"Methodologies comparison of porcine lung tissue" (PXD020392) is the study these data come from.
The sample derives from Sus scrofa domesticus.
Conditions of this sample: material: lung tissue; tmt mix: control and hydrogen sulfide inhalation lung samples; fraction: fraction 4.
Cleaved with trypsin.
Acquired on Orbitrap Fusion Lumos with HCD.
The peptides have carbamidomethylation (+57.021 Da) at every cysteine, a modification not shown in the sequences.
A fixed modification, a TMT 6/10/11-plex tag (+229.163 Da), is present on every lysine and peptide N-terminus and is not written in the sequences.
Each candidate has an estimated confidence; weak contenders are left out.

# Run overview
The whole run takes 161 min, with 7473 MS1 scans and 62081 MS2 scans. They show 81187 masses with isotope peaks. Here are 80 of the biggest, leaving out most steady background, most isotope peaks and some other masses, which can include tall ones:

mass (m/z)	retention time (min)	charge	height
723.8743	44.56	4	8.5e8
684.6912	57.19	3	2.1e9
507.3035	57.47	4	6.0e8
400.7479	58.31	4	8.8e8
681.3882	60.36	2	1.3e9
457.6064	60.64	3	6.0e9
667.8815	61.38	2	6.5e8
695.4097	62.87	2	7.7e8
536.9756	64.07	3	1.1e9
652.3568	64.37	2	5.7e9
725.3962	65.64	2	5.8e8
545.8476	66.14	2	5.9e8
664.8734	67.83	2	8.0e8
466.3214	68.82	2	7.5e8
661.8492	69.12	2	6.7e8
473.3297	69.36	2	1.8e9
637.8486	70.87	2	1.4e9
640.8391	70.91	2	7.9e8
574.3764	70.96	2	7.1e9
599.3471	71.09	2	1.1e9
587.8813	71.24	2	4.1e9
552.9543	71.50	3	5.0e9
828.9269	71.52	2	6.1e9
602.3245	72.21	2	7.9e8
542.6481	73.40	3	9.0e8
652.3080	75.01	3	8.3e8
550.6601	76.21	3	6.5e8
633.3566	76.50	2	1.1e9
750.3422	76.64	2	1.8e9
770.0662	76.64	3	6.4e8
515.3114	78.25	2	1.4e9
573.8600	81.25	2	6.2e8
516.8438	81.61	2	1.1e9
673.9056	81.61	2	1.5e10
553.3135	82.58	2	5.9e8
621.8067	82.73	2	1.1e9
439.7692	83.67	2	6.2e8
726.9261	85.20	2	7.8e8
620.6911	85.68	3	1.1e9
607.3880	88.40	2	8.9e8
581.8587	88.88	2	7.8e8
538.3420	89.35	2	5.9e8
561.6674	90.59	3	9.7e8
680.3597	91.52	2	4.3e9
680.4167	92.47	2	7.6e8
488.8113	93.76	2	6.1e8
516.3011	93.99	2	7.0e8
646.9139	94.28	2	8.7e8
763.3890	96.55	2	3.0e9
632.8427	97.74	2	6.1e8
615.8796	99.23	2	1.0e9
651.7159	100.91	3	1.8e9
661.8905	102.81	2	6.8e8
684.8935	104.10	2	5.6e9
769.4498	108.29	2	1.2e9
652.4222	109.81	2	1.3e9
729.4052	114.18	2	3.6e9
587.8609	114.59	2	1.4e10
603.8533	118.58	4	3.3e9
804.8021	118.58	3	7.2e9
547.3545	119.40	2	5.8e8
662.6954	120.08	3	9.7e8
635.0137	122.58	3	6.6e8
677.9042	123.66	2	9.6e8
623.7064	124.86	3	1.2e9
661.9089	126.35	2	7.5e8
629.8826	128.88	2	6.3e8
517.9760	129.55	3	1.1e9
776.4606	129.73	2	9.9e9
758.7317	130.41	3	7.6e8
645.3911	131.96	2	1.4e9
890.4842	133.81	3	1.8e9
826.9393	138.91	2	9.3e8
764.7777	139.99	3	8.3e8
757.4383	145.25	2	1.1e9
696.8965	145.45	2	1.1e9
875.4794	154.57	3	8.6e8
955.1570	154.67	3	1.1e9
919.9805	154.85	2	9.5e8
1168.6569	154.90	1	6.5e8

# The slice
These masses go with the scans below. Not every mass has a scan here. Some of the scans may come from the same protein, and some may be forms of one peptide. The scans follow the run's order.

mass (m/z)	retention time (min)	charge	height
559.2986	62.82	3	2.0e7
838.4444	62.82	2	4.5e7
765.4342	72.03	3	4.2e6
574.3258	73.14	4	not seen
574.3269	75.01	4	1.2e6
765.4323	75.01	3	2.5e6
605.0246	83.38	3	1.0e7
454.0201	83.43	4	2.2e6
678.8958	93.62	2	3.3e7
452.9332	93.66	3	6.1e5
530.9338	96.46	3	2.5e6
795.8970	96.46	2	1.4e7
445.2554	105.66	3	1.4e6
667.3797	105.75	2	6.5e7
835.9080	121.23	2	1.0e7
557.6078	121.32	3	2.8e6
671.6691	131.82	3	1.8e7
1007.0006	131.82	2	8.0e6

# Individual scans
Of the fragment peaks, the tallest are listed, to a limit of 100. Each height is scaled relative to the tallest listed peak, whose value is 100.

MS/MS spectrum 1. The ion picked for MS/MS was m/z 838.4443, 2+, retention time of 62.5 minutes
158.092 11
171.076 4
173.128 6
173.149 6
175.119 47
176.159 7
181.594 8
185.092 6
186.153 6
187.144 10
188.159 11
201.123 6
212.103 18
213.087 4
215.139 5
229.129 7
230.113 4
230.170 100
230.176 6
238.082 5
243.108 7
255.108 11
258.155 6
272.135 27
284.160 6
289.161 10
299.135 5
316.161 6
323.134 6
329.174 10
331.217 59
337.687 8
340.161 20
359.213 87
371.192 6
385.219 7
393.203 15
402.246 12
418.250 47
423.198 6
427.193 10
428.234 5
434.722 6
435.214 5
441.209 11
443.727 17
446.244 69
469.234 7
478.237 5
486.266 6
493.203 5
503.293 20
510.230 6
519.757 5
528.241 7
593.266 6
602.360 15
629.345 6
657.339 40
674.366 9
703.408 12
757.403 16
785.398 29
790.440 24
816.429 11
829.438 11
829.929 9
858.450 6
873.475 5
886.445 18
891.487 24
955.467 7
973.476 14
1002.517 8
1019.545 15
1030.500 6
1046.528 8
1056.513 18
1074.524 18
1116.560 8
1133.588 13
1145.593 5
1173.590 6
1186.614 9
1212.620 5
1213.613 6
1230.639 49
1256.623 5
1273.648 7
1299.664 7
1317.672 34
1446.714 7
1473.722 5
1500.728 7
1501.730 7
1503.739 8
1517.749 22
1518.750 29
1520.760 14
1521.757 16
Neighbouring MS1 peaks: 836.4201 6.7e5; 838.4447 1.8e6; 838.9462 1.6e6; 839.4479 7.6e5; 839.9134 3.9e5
Identified fragments: 175.12 y(1) +R; 289.16 y(2) +N; 402.25 y(3) +L; 503.29 y(4) +T; 602.36 y(5) +V; 703.41 y(6) +T; 790.44 y(7) +S; 891.49 y(8) +T; 1019.55 y(9) +Q; 1133.59 y(10) +N; 1230.64 y(11) +P; 1317.67 y(12) +S; 359.21 b(1) +E; 446.24 b(2) +S; 657.34 b(4) +PN; 785.40 b(5) +Q; 886.45 b(6) +T; 973.48 b(7) +S; 1074.52 b(8) +T; 1173.59 b(9) +V; 158.09 y(1)-17; 272.14 y(2)-17; 385.22 y(3)-17; 486.27 y(4)-17; 873.48 y(8)-18; 1002.52 y(9)-17; 1116.56 y(10)-17; 1212.62 y(11)-18; 1213.61 y(11)-17; 1299.66 y(12)-18; 428.23 b(2)-18; 955.47 b(7)-18; 1056.51 b(8)-18; 1256.62 b(10)-18; 331.22 a(1); 418.25 a(2); 629.35 a(4); 757.40 a(5); 858.45 a(6); 1046.53 a(8); 1145.59 a(9); 829.44 prec-18^2; 829.93 prec-17^2; 173.13 int TV-28; 185.09 int SP; 187.14 int TL-28; 201.12 int TV; 212.10 int PN; 215.14 int TL; 230.11 int QT; 243.11 int NQ; 299.14 int SPN; 340.16 int PNQ; 427.19 int SPNQ; 441.21 int PNQT; 528.24 int PNQTS; 230.17 tag ion
Putative IDs:
#1 ESPNQTSTVTLNR (confidence 99%)

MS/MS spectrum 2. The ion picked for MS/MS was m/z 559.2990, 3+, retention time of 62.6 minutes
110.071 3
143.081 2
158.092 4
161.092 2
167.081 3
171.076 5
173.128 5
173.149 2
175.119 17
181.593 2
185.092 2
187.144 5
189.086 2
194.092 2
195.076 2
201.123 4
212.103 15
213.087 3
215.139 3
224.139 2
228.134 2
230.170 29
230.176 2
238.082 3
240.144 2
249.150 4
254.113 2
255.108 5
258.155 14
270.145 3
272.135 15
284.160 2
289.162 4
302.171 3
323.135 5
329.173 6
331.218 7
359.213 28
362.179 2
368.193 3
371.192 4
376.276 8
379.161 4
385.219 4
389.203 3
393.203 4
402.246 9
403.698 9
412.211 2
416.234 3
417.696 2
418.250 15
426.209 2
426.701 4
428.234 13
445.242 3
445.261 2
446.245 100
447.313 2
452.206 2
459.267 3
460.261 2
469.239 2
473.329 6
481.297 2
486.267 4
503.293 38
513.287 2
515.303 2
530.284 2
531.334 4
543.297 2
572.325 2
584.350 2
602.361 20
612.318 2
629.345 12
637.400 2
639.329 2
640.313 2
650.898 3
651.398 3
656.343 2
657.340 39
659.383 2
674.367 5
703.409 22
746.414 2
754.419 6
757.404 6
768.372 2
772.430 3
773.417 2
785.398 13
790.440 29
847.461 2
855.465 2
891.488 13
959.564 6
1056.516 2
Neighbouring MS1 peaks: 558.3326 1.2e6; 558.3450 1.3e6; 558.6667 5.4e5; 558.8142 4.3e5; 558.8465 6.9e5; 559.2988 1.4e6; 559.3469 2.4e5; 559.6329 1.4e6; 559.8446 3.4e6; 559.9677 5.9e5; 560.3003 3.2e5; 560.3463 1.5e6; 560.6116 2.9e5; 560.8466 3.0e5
Same neutral mass as scan 1, at another charge and at about the same time. Shared peaks include that scan's y(1), y(2), y(3), y(4), y(5), y(6), y(7) and y(8).
Identified fragments: 175.12 y(1) +R; 289.16 y(2) +N; 402.25 y(3) +L; 503.29 y(4) +T; 602.36 y(5) +V; 703.41 y(6) +T; 790.44 y(7) +S; 891.49 y(8) +T; 359.21 b(1) +E; 446.25 b(2) +S; 543.30 b(3) +P; 657.34 b(4) +N; 785.40 b(5) +Q; 158.09 y(1)-17; 272.14 y(2)-17; 385.22 y(3)-17; 486.27 y(4)-17; 584.35 y(5)-18; 772.43 y(7)-18; 773.42 y(7)-17; 428.23 b(2)-18; 639.33 b(4)-18; 640.31 b(4)-17; 768.37 b(5)-17; 1056.52 b(8)-18; 331.22 a(1); 418.25 a(2); 515.30 a(3); 629.35 a(4); 757.40 a(5); 161.09 int TS-28; 167.08 int SP-18; 171.08 int TS-18; 173.13 int TV-28; 185.09 int SP; 187.14 int TL-28; 189.09 int TS; 201.12 int TV; 212.10 int PN; 215.14 int TL; 228.13 int LN; 284.16 int TVT-18; 302.17 int TVT; 389.20 int TSTV; 230.17 tag ion
Putative IDs:
#1 ESPNQTSTVTLNR (confidence 99%)

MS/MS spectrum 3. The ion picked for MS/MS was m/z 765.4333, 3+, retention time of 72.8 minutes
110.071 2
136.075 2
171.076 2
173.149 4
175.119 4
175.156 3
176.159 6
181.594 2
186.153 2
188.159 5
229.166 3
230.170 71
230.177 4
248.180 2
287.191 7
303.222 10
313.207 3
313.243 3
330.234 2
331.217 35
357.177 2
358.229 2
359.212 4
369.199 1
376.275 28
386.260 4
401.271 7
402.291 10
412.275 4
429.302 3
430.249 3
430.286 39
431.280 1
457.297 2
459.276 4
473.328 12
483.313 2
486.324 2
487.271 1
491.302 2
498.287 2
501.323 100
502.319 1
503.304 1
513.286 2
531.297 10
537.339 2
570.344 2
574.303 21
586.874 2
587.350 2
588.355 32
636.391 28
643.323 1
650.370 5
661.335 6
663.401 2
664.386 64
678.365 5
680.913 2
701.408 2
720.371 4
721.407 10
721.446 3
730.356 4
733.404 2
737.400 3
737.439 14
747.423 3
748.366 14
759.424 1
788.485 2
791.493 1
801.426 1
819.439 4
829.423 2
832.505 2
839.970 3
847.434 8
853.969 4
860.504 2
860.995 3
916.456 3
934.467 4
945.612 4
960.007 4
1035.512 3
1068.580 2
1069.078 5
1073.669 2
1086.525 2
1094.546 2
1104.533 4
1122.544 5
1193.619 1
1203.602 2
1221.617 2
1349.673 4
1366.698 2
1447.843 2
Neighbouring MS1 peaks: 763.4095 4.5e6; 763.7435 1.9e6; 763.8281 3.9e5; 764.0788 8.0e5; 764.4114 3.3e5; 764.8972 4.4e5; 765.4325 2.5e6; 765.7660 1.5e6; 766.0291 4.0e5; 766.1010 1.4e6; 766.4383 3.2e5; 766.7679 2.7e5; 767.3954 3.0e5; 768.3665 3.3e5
Identified fragments: 376.28 y(1) +K; 491.30 y(2) +D; 588.36 y(3) +P; 945.61 y(4) +K; 1073.67 y(5) +Q; 537.34 y(5)^2; 586.87 y(6)^2 +V; 680.91 y(8)^2 +TS; 1447.84 y(9) +S; 861.00 y(12)^2 +SSV; 331.22 b(1) +T; 459.28 b(2) +Q; 574.30 b(3) +N[Deamidated]; 661.34 b(4) +S; 748.37 b(5) +S; 847.43 b(6) +V; 934.47 b(7) +S; 1035.51 b(8) +T; 1122.54 b(9) +S; 1221.62 b(10) +V; 1349.67 b(11) +Q; 853.97 b(12)^2 +K; 960.01 b(14)^2 +PD; 570.34 y(3)-18; 643.32 b(4)-18; 730.36 b(5)-18; 829.42 b(6)-18; 916.46 b(7)-18; 1104.53 b(9)-18; 1203.60 b(10)-18; 303.22 a(1); 431.28 a(2); 720.37 a(5); 819.44 a(6); 1094.55 a(9); 1193.62 a(10); 759.42 prec-18^3; 230.17 tag ion
Putative IDs:
#1 TQN[Deamidated]SSVSTSVQKPDK (confidence 99%)

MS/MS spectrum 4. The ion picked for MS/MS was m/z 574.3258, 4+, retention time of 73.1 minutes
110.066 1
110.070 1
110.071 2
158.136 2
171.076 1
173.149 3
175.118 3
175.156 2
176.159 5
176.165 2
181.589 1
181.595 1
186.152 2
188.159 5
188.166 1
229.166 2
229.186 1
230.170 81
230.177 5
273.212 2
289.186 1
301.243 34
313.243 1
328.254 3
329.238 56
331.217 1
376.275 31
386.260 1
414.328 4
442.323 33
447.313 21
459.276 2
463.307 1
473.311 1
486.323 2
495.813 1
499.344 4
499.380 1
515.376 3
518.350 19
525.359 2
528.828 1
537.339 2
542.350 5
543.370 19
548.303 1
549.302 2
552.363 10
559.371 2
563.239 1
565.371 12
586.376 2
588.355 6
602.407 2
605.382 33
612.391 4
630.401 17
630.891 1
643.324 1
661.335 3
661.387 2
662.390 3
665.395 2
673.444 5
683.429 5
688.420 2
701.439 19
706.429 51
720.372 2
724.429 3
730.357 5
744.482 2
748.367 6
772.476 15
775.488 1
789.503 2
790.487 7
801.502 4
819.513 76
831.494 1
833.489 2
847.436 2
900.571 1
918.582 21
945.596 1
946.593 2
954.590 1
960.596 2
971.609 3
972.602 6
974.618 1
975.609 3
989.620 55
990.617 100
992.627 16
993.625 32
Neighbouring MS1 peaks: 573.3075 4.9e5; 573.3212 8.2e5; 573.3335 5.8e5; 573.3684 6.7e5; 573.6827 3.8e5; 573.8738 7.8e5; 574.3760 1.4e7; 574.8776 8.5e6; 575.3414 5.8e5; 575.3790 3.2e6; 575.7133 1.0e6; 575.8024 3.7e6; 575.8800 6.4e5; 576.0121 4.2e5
The same neutral mass as scan 3, at another charge and at about the same time. Recurring here: that scan's b(1), b(2), b(4), b(5), b(6), y(1), y(3) and y(5)^2.
Identified fragments: 376.28 y(1) +K; 588.36 y(3) +PD; 473.31 y(4)^2 +K; 537.34 y(5)^2 +Q; 724.43 y(9)^2; 331.22 b(1) +T; 459.28 b(2) +Q; 661.34 b(4) +N[Deamidated]S; 748.37 b(5) +S; 847.44 b(6) +V; 528.83 y(5)-17^2; 643.32 b(4)-18; 730.36 b(5)-18; 720.37 a(5); 230.17 tag ion
Putative IDs:
#1 TQN[Deamidated]SSVSTSVQKPDK (confidence 90%)

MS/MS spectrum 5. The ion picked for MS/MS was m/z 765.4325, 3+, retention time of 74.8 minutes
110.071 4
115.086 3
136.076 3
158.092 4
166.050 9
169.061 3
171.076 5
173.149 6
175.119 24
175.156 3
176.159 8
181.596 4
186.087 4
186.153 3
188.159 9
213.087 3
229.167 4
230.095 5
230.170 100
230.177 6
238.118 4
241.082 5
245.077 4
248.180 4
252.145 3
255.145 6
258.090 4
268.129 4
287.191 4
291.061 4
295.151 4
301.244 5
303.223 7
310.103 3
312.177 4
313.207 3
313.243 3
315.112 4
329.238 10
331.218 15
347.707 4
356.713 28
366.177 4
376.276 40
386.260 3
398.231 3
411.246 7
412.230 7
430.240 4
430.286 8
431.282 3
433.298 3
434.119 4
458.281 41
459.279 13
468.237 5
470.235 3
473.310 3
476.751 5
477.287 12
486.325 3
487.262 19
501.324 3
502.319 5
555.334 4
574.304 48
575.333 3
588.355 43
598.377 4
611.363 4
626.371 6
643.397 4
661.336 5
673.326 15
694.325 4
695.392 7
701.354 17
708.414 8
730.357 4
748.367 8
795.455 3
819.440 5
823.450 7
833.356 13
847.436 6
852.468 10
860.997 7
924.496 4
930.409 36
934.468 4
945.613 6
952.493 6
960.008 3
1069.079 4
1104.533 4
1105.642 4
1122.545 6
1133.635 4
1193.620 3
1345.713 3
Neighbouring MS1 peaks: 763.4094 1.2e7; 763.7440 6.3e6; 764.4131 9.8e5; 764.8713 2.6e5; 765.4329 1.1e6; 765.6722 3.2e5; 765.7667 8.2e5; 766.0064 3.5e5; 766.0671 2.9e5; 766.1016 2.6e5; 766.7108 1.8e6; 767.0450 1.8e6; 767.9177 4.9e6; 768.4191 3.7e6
Same neutral mass as scan 4, in a different charge state, but 2 min later. The peaks in common include that scan's b(1), b(2), b(4), b(5), b(6), y(1), y(3) and y(4)^2.
Identified fragments: 376.28 y(1) +K; 588.36 y(3) +PD; 945.61 y(4) +K; 473.31 y(4)^2; 861.00 y(12)^2; 331.22 b(1) +T; 459.28 b(2) +Q; 574.30 b(3) +N[Deamidated]; 661.34 b(4) +S; 748.37 b(5) +S; 847.44 b(6) +V; 934.47 b(7) +S; 1122.55 b(9) +TS; 960.01 b(14)^2; 730.36 b(5)-18; 1104.53 b(9)-18; 303.22 a(1); 431.28 a(2); 819.44 a(6); 230.17 tag ion
Putative IDs:
#1 TQN[Deamidated]SSVSTSVQKPDK (confidence 99%)

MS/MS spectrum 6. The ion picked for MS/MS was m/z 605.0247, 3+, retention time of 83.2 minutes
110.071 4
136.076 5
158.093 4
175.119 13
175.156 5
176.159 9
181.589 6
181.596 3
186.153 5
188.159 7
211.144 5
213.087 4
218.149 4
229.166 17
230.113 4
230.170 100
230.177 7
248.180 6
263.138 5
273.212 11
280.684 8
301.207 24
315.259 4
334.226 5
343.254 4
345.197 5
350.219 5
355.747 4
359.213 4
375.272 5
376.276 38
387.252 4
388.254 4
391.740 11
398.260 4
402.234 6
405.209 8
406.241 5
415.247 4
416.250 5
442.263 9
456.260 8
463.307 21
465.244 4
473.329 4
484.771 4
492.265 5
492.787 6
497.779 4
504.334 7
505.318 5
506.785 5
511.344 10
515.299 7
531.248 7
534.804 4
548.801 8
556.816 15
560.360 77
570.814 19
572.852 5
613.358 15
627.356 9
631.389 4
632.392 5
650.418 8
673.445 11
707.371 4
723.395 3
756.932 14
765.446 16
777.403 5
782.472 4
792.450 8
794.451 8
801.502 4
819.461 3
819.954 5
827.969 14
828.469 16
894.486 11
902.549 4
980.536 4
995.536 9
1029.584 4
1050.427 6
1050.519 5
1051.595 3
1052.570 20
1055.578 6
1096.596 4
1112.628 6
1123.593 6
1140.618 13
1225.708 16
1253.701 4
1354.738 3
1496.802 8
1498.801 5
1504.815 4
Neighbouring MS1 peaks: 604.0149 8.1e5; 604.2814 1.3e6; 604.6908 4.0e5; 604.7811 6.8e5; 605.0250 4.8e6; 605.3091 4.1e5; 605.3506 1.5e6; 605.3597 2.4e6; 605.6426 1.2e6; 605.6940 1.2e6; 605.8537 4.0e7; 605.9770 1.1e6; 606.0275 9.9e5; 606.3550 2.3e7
Identified fragments: 376.28 y(1) +K; 463.31 y(2) +S; 560.36 y(3) +P; 280.68 y(3)^2; 673.45 y(4) +L; 801.50 y(5) +Q; 902.55 y(6) +T; 756.93 y(11)^2; 301.21 b(1) +A; 398.26 b(2) +P; 511.34 b(3) +L; 334.23 b(4)^2 +R; 782.47 b(5) +D; 391.74 b(5)^2; 456.26 b(6)^2 +E; 506.79 b(7)^2 +T; 1140.62 b(8) +Q; 570.81 b(8)^2; 1253.70 b(9) +L; 627.36 b(9)^2; 650.42 b(4)-17; 765.45 b(5)-17; 894.49 b(6)-17; 995.54 b(7)-17; 497.78 b(7)-18^2; 1123.59 b(8)-17; 273.21 a(1); 1112.63 a(8); 1225.71 a(9); 230.17 tag ion
Putative IDs:
#1 APLRDETQLPSK (confidence 99%)

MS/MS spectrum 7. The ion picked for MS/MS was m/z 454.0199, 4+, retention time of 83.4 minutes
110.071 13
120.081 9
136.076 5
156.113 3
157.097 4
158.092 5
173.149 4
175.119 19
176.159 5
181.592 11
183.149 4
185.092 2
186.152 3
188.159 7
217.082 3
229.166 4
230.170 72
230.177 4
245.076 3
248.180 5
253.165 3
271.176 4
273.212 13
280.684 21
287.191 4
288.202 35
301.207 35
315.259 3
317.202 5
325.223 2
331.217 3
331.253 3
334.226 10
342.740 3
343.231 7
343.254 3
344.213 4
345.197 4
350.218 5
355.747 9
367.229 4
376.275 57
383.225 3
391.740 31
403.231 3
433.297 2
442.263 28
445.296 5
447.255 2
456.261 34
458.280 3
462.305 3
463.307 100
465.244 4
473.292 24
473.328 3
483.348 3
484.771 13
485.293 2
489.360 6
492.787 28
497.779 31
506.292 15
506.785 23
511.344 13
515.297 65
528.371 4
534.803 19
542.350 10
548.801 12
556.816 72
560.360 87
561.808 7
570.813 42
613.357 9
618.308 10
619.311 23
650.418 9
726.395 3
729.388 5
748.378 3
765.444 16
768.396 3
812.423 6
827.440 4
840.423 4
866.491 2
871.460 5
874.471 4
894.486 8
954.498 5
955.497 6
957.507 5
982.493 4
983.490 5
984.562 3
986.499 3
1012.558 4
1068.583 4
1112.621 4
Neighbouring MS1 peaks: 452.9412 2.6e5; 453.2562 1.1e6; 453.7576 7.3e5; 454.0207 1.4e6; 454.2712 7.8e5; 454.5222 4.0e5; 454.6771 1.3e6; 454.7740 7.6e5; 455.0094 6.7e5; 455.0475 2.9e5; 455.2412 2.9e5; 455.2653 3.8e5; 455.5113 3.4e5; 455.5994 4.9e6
The same neutral mass as scan 6, in a different charge state and at about the same time. Shared peaks include scan 6's b(5)^2, b(6)^2, b(7)^2, b(8)^2, y(1), y(2), y(3) and y(3)^2.
Identified fragments: 376.28 y(1) +K; 463.31 y(2) +S; 560.36 y(3) +P; 280.68 y(3)^2; 301.21 b(1) +A; 511.34 b(3) +PL; 334.23 b(4)^2 +R; 391.74 b(5)^2 +D; 456.26 b(6)^2 +E; 1012.56 b(7) +T; 506.79 b(7)^2; 570.81 b(8)^2 +Q; 445.30 y(2)-18; 542.35 y(3)-18; 650.42 b(4)-17; 325.22 b(4)-18^2; 765.44 b(5)-17; 383.23 b(5)-17^2; 894.49 b(6)-17; 447.26 b(6)-18^2; 497.78 b(7)-18^2; 561.81 b(8)-18^2; 273.21 a(1); 483.35 a(3); 984.56 a(7); 157.10 int PS-28; 185.09 int PS; 217.08 int DE-28; 245.08 int DE; 230.17 tag ion
Putative IDs:
#1 APLRDETQLPSK (confidence 99%)

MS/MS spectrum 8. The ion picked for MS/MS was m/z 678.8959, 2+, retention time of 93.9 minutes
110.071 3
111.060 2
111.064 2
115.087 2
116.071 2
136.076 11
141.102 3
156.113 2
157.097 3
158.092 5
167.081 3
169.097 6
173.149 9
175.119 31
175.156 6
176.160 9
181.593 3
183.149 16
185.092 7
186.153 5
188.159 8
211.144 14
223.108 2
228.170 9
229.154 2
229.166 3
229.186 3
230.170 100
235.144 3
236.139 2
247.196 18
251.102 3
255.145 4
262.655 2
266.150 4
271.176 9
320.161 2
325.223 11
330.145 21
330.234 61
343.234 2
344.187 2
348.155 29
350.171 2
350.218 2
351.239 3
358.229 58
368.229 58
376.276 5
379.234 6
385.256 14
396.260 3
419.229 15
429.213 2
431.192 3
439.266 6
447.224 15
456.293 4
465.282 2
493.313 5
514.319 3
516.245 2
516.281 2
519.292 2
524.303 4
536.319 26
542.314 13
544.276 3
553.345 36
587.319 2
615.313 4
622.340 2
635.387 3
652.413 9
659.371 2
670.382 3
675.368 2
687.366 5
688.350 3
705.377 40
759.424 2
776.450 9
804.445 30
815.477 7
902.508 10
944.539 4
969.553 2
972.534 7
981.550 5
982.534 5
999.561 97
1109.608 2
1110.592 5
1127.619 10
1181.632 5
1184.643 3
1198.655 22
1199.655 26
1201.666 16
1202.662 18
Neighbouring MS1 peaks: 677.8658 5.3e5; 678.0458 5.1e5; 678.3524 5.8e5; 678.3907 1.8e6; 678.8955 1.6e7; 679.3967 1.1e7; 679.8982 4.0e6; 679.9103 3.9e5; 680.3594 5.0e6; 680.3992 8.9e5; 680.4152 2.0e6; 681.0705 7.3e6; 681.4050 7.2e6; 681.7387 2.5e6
Identified fragments: 175.12 y(1) +R; 385.26 y(3) +PL; 456.29 y(4) +A; 553.35 y(5) +P; 652.41 y(6) +V; 815.48 y(7) +Y; 902.51 y(8) +S; 999.56 y(9) +P; 358.23 b(1) +Q; 542.31 b(3) +PS; 705.38 b(4) +Y; 804.45 b(5) +V; 972.53 b(7) +PA; 158.09 y(1)-17; 271.18 y(2)-17; 368.23 y(3)-17; 439.27 y(4)-17; 536.32 y(5)-17; 635.39 y(6)-17; 981.55 y(9)-18; 982.53 y(9)-17; 524.30 b(3)-18; 687.37 b(4)-18; 688.35 b(4)-17; 330.23 a(1); 514.32 a(3); 776.45 a(5); 944.54 a(7); 670.38 prec-17^2; 141.10 int PA-28; 157.10 int PS-28; 167.08 int PS-18; 169.10 int PA; 183.15 int PL-28; 185.09 int PS; 211.14 int PL; 223.11 int SY-28; 251.10 int SY; 266.15 int PAP; 330.15 int PSY-18; 348.16 int PSY; 350.17 int SYV; 379.23 int PAPL; 447.22 int PSYV; 544.28 int PSYVP; 615.31 int PSYVPA; 136.08 immonium Y; 230.17 tag ion
Putative IDs:
#1 QPSYVPAPLR (confidence 99%)

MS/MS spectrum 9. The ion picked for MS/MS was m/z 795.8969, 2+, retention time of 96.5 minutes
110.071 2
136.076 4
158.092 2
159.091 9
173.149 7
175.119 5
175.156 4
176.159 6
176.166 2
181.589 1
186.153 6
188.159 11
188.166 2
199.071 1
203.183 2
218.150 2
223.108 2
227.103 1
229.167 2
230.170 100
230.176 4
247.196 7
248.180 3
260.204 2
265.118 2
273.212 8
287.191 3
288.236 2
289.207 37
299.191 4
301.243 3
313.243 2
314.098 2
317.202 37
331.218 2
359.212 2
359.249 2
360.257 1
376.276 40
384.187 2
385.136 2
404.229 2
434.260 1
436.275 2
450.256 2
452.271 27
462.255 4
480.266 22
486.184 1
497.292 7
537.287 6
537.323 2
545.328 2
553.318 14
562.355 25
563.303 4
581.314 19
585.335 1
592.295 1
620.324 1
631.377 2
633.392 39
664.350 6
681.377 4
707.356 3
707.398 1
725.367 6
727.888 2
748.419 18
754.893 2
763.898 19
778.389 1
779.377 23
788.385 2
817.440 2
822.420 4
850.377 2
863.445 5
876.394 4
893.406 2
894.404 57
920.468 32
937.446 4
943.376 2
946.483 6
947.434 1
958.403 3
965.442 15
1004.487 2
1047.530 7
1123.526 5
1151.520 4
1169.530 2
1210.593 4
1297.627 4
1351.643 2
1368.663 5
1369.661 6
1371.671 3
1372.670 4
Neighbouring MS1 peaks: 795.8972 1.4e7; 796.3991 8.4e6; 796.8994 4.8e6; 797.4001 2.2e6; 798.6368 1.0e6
Identified fragments: 376.28 y(1) +K; 562.36 y(2) +W; 633.39 y(3) +A; 748.42 y(4) +D; 863.45 y(5) +D; 317.20 b(1) +S; 480.27 b(2) +Y; 581.31 b(3) +T; 958.40 b(6) +M[Oxidation]DD; 359.25 y(1)-17; 545.33 y(2)-17; 946.48 y(6)-64; 1047.53 y(7)-64; 1210.59 y(8)-64; 462.26 b(2)-18; 563.30 b(3)-18; 664.35 b(4)-64; 779.38 b(5)-64; 894.40 b(6)-64; 965.44 b(7)-64; 1151.52 b(8)-64; 289.21 a(1); 452.27 a(2); 553.32 a(3); 763.90 prec-64^2; 136.08 immonium Y; 159.09 immonium W; 230.17 tag ion
Putative IDs:
#1 SYTM[Oxidation]DDAWK (confidence 99%)

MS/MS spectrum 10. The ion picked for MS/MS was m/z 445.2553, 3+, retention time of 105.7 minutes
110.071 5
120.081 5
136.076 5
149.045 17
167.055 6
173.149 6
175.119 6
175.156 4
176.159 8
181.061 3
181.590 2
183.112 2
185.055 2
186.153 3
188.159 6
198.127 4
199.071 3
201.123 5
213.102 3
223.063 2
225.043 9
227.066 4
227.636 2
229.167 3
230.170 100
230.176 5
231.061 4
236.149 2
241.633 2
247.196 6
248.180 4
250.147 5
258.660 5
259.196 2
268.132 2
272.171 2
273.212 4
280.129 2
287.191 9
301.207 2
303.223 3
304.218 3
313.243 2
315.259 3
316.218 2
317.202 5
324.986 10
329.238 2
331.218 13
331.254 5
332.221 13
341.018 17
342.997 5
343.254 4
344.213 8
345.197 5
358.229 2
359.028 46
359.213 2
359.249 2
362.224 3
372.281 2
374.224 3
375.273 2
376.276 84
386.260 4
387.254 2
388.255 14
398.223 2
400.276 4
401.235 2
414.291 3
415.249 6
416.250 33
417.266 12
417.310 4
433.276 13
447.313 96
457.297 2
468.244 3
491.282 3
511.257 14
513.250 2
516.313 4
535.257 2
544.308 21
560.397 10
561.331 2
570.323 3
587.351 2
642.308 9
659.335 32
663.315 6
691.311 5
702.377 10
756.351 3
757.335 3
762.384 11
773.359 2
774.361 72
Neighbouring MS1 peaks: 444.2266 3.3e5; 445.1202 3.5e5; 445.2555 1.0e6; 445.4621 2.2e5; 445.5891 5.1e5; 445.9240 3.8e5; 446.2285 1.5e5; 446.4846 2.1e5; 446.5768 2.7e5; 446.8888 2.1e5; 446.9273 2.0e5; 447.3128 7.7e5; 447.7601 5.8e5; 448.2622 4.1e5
Identified fragments: 376.28 y(1) +K; 447.31 y(2) +A; 560.40 y(3) +L; 416.25 b(1) +W; 544.31 b(2) +Q; 659.34 b(3) +D; 774.36 b(4) +D; 359.25 y(1)-17; 642.31 b(3)-17; 756.35 b(4)-18; 757.34 b(4)-17; 388.26 a(1); 516.31 a(2); 231.06 int DD; 230.17 tag ion
Putative IDs:
#1 WQDDLAK (confidence 98%)

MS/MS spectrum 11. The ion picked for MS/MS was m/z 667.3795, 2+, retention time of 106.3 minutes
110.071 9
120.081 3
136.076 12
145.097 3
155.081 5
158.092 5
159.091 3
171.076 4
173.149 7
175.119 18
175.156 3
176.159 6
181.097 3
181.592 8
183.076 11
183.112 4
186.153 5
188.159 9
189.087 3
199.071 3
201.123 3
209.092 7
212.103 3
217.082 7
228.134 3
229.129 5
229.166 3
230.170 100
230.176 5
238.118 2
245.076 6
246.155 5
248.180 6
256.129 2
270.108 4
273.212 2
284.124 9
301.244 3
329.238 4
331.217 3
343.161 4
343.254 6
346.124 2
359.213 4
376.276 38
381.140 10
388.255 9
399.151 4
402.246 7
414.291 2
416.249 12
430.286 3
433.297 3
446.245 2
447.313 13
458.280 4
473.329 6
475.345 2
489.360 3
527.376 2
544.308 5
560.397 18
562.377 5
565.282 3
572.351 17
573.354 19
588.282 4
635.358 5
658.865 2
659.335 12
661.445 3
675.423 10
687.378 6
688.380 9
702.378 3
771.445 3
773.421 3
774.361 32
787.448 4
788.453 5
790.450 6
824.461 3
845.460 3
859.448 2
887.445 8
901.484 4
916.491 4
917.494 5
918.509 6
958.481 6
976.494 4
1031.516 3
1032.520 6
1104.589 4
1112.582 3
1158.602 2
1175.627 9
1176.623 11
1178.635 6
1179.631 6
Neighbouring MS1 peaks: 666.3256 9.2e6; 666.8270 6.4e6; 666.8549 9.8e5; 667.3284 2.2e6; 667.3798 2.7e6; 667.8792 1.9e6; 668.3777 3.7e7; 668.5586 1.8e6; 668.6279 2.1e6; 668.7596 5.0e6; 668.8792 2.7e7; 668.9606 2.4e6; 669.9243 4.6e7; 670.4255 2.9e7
The same neutral mass as scan 10, at another charge. The peaks in common include scan 10's b(1), b(2), b(3), b(4), y(1), y(2) and y(3).
Identified fragments: 376.28 y(1) +K; 447.31 y(2) +A; 560.40 y(3) +L; 675.42 y(4) +D; 790.45 y(5) +D; 918.51 y(6) +Q; 416.25 b(1) +W; 544.31 b(2) +Q; 659.34 b(3) +D; 774.36 b(4) +D; 887.45 b(5) +L; 958.48 b(6) +A; 430.29 y(2)-17; 773.42 y(5)-17; 901.48 y(6)-17; 388.26 a(1); 859.45 a(5); 658.87 prec-17^2; 159.09 immonium W; 230.17 tag ion
Putative IDs:
#1 WQDDLAK (confidence 99%)

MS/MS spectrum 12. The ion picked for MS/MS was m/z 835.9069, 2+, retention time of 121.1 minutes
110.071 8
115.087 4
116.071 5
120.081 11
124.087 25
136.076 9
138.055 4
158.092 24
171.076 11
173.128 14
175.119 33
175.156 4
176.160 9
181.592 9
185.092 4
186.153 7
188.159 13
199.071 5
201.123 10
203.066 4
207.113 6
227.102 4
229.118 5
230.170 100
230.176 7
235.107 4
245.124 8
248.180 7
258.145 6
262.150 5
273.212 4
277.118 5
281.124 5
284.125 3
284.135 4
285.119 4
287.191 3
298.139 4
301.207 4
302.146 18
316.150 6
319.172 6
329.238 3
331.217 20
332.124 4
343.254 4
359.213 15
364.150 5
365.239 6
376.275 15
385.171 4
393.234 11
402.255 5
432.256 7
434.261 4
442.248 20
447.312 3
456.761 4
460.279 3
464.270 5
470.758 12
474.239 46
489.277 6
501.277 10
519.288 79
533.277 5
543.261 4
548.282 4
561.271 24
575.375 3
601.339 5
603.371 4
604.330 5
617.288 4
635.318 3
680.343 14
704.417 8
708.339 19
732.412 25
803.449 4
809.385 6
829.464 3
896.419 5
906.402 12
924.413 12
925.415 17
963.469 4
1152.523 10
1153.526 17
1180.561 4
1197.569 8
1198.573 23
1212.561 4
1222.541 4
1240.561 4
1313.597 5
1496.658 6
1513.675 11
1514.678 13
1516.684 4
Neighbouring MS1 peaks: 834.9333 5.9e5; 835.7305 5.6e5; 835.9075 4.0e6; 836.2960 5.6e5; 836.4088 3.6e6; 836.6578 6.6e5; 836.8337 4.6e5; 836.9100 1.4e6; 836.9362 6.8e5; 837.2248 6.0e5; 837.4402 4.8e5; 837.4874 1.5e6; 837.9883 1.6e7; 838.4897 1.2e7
Identified fragments: 175.12 y(1) +R; 262.15 y(2) +S; 319.17 y(3) +G; 432.26 y(4) +L; 519.29 y(5) +S; 963.47 y(9); 1197.57 y(11) +SF; 359.21 b(1) +E; 474.24 b(2) +D; 561.27 b(3) +S; 708.34 b(4) +F; 924.41 b(6) +ES; 1152.52 b(8) +LD; 158.09 y(1)-17; 245.12 y(2)-17; 302.15 y(3)-17; 501.28 y(5)-18; 617.29 y(6)-17; 543.26 b(3)-18; 906.40 b(6)-18; 331.22 a(1); 533.28 a(3); 680.34 a(4); 896.42 a(6); 258.15 int SLG; 298.14 int SLD-18; 316.15 int SLD; 364.15 int SFE; 120.08 immonium F; 230.17 tag ion
Putative IDs:
#1 EDSFESLDSLGSR (confidence 99%)

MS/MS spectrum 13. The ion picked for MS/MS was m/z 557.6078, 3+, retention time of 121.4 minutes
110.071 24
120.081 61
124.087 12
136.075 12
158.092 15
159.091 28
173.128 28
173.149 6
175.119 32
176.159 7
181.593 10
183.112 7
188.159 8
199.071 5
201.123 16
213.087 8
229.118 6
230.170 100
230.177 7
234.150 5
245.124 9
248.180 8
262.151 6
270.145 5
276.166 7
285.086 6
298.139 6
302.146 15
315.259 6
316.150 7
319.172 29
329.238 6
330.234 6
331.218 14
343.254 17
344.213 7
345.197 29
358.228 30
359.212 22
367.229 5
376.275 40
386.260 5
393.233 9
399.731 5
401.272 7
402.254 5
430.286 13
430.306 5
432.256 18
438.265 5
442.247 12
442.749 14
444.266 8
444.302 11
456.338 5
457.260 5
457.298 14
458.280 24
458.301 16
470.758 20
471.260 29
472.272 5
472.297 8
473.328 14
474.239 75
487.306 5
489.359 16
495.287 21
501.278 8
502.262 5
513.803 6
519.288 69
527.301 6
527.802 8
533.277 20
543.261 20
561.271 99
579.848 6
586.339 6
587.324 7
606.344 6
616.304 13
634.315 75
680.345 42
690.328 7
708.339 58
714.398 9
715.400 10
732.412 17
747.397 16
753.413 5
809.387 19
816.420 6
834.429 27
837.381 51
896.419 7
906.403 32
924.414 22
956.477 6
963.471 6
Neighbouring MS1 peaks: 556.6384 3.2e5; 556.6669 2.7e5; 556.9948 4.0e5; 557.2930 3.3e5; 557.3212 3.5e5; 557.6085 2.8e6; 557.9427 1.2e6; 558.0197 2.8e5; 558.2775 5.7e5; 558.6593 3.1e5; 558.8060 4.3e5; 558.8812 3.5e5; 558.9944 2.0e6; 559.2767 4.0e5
Same neutral mass as scan 12, in a different charge state and at about the same time. The peaks in common include that scan's b(4), b(6), y(1), y(2), y(3), y(4), y(5) and y(9).
Identified fragments: 175.12 y(1) +R; 262.15 y(2) +S; 319.17 y(3) +G; 432.26 y(4) +L; 519.29 y(5) +S; 634.32 y(6) +D; 747.40 y(7) +L; 834.43 y(8) +S; 963.47 y(9) +E; 359.21 b(1) +E; 474.24 b(2) +D; 561.27 b(3) +S; 708.34 b(4) +F; 837.38 b(5) +E; 924.41 b(6) +S; 158.09 y(1)-17; 245.12 y(2)-17; 302.15 y(3)-17; 501.28 y(5)-18; 502.26 y(5)-17; 616.30 y(6)-18; 816.42 y(8)-18; 543.26 b(3)-18; 690.33 b(4)-18; 906.40 b(6)-18; 331.22 a(1); 533.28 a(3); 680.35 a(4); 809.39 a(5); 896.42 a(6); 173.13 int SL-28; 183.11 int SL-18; 201.12 int SL; 229.12 int LD; 298.14 int SLD-18; 316.15 int SLD; 120.08 immonium F; 230.17 tag ion
Putative IDs:
#1 EDSFESLDSLGSR (confidence 99%)

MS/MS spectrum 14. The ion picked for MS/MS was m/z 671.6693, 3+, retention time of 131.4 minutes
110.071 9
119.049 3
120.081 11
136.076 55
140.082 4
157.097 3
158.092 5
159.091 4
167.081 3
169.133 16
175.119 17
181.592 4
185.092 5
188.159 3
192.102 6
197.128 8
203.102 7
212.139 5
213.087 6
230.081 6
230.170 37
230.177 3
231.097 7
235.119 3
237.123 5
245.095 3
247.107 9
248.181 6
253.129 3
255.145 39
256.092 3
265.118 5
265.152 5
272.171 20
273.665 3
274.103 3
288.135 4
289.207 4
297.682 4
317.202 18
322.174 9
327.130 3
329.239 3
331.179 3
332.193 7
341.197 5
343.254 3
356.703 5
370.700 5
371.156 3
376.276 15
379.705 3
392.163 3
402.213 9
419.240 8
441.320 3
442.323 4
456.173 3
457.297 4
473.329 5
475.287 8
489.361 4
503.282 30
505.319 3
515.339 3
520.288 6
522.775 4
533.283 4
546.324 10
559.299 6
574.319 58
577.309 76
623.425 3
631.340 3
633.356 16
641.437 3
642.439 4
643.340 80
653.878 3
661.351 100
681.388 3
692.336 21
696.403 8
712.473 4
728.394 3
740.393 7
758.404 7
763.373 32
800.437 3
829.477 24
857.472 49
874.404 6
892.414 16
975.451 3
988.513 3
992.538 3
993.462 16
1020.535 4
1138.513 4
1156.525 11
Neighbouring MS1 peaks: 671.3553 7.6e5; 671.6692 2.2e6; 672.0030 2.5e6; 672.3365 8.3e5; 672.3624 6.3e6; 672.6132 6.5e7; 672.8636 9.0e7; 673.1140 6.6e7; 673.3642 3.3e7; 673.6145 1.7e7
Identified fragments: 175.12 y(1) +R; 272.17 y(2) +P; 419.24 y(3) +F; 520.29 y(4) +T; 577.31 y(5) +G; 692.34 y(6) +D; 763.37 y(7) +A; 892.41 y(8) +E; 993.46 y(9) +T; 1156.53 y(10) +Y; 317.20 b(1) +S; 503.28 b(2) +W; 574.32 b(3) +A; 661.35 b(4) +S; 758.40 b(5) +P; 857.47 b(6) +V; 1020.54 b(7) +Y; 158.09 y(1)-17; 255.15 y(2)-17; 402.21 y(3)-17; 559.30 y(5)-18; 874.40 y(8)-18; 975.45 y(9)-18; 1138.51 y(10)-18; 643.34 b(4)-18; 740.39 b(5)-18; 289.21 a(1); 475.29 a(2); 546.32 a(3); 633.36 a(4); 829.48 a(6); 992.54 a(7); 157.10 int SP-28; 167.08 int SP-18; 169.13 int PV-28; 185.09 int SP; 197.13 int PV; 203.10 int TE-28; 213.09 int TE-18; 231.10 int TE; 237.12 int YT-28; 247.11 int YT-18; 256.09 int DGT-18; 265.12 int YT; 274.10 int DGT; 120.08 immonium F; 136.08 immonium Y; 159.09 immonium W; 230.17 tag ion
Putative IDs:
#1 SWASPVYTEADGTFPR (confidence 99%)

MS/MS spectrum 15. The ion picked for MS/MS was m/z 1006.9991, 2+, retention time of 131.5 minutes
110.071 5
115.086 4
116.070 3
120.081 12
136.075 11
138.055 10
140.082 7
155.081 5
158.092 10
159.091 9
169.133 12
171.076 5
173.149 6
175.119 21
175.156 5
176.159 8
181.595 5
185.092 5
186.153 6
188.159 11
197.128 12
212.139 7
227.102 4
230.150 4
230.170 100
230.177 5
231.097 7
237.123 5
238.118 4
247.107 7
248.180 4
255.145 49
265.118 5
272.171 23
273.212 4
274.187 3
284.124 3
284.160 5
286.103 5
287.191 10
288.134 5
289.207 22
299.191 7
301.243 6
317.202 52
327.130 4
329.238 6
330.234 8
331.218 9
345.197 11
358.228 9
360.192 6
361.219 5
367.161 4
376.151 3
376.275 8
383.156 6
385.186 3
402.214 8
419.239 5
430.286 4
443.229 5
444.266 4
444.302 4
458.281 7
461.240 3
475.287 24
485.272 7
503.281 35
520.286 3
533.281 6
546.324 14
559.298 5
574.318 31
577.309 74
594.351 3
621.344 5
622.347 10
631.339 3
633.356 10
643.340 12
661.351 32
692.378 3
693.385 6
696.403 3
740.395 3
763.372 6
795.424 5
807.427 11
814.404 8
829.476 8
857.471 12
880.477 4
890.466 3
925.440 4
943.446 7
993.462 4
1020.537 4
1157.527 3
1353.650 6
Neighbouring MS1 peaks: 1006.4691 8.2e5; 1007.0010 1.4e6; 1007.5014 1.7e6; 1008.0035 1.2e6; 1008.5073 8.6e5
Same neutral mass as scan 14, in a different charge state and at about the same time. Recurring here: scan 14's b(7), y(1), y(2), y(3), y(4), y(5), y(7) and y(9).
Identified fragments: 175.12 y(1) +R; 272.17 y(2) +P; 419.24 y(3) +F; 520.29 y(4) +T; 577.31 y(5) +G; 763.37 y(7) +AD; 993.46 y(9) +TE; 317.20 b(1) +S; 503.28 b(2) +W; 574.32 b(3) +A; 661.35 b(4) +S; 857.47 b(6) +PV; 1020.54 b(7) +Y; 158.09 y(1)-17; 255.15 y(2)-17; 402.21 y(3)-17; 559.30 y(5)-18; 485.27 b(2)-18; 643.34 b(4)-18; 740.40 b(5)-18; 289.21 a(1); 475.29 a(2); 546.32 a(3); 633.36 a(4); 829.48 a(6); 169.13 int PV-28; 185.09 int SP; 197.13 int PV; 231.10 int TE; 237.12 int YT-28; 247.11 int YT-18; 265.12 int YT; 284.16 int SPV; 360.19 int PVY; 461.24 int PVYT; 120.08 immonium F; 136.08 immonium Y; 159.09 immonium W; 230.17 tag ion
Putative IDs:
#1 SWASPVYTEADGTFPR (confidence 99%)

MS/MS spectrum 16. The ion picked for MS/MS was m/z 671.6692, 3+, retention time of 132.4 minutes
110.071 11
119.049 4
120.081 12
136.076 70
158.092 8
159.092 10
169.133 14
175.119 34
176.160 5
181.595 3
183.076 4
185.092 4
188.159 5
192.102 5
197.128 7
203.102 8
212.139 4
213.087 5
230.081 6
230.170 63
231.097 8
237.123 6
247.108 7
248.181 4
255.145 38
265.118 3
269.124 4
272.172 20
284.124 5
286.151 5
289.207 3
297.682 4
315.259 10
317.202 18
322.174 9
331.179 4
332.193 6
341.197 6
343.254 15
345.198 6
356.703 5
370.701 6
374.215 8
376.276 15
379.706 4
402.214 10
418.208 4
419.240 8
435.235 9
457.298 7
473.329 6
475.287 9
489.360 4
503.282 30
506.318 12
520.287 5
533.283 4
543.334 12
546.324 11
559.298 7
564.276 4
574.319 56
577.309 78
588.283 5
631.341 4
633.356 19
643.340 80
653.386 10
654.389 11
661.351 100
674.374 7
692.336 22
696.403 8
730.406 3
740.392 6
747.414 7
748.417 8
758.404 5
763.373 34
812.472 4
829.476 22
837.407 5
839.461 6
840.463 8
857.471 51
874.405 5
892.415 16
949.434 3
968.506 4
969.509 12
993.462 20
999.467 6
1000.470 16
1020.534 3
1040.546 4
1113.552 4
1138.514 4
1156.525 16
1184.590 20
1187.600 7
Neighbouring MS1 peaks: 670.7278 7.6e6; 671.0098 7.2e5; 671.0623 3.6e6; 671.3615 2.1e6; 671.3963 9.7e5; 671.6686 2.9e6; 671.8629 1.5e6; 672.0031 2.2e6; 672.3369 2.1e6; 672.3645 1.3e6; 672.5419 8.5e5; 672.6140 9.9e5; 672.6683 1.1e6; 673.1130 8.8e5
The same precursor as scan 14. The peaks in common include that scan's y(3), y(4), y(5), y(6), y(7), y(8), y(9) and y(10).
Identified fragments: 175.12 y(1) +R; 272.17 y(2) +P; 419.24 y(3) +F; 520.29 y(4) +T; 577.31 y(5) +G; 692.34 y(6) +D; 763.37 y(7) +A; 892.42 y(8) +E; 993.46 y(9) +T; 1156.53 y(10) +Y; 317.20 b(1) +S; 503.28 b(2) +W; 574.32 b(3) +A; 661.35 b(4) +S; 758.40 b(5) +P; 857.47 b(6) +V; 1020.53 b(7) +Y; 158.09 y(1)-17; 255.15 y(2)-17; 402.21 y(3)-17; 559.30 y(5)-18; 874.41 y(8)-18; 1138.51 y(10)-18; 643.34 b(4)-18; 740.39 b(5)-18; 839.46 b(6)-18; 289.21 a(1); 475.29 a(2); 546.32 a(3); 633.36 a(4); 730.41 a(5); 829.48 a(6); 169.13 int PV-28; 185.09 int SP; 197.13 int PV; 203.10 int TE-28; 213.09 int TE-18; 231.10 int TE; 237.12 int YT-28; 247.11 int YT-18; 265.12 int YT; 120.08 immonium F; 136.08 immonium Y; 159.09 immonium W; 230.17 tag ion
Putative IDs:
#1 SWASPVYTEADGTFPR (confidence 99%)
Another precursor seems to contribute: IYFWEAQR [z=2] - 374.22 y(3); 506.32 b(2); 653.39 b(3); 968.51 b(5); 999.47 y(7)

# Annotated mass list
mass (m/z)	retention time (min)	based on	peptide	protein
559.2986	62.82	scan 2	ESPNQTSTVTLNR	LIM domain 7 (A0A4X1V6M2)
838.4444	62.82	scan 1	ESPNQTSTVTLNR	LIM domain 7 (A0A4X1V6M2)
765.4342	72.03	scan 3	TQN[Deamidated]SSVSTSVQKPDK	LIM domain 7 (A0A4X1V6M2)
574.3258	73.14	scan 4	TQN[Deamidated]SSVSTSVQKPDK	LIM domain 7 (A0A4X1V6M2)
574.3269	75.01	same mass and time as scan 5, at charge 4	TQN[Deamidated]SSVSTSVQKPDK	LIM domain 7 (A0A4X1V6M2)
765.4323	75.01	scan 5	TQN[Deamidated]SSVSTSVQKPDK	LIM domain 7 (A0A4X1V6M2)
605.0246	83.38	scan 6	APLRDETQLPSK	LIM domain 7 (A0A4X1V6M2)
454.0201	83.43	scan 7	APLRDETQLPSK	LIM domain 7 (A0A4X1V6M2)
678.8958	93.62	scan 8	QPSYVPAPLR	LIM domain 7 (A0A4X1V6M2)
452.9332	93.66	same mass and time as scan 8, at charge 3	QPSYVPAPLR	LIM domain 7 (A0A4X1V6M2)
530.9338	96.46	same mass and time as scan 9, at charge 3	SYTM[Oxidation]DDAWK	LIM domain 7 (A0A4X1V6M2)
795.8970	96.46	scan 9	SYTM[Oxidation]DDAWK	LIM domain 7 (A0A4X1V6M2)
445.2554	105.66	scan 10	WQDDLAK	LIM domain 7 (A0A4X1V6M2)
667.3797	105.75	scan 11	WQDDLAK	LIM domain 7 (A0A4X1V6M2)
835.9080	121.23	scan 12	EDSFESLDSLGSR	LIM domain 7 (A0A4X1V6M2)
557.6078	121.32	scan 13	EDSFESLDSLGSR	LIM domain 7 (A0A4X1V6M2)
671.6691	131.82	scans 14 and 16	SWASPVYTEADGTFPR	LIM domain 7 (A0A4X1V6M2)
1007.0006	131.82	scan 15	SWASPVYTEADGTFPR	LIM domain 7 (A0A4X1V6M2)

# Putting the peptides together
- Scans 1, 2, 3, 4, 5, 6, 7, 8, 9, 10, 11, 12, 13, 14, 15 and 16: 8 peptides of LIM domain 7 (A0A4X1V6M2). These scans cover residues 189-201, 265-274, 287-302, 349-355, 400-412, 466-477, 541-549 and 560-574 of its 1287 residues.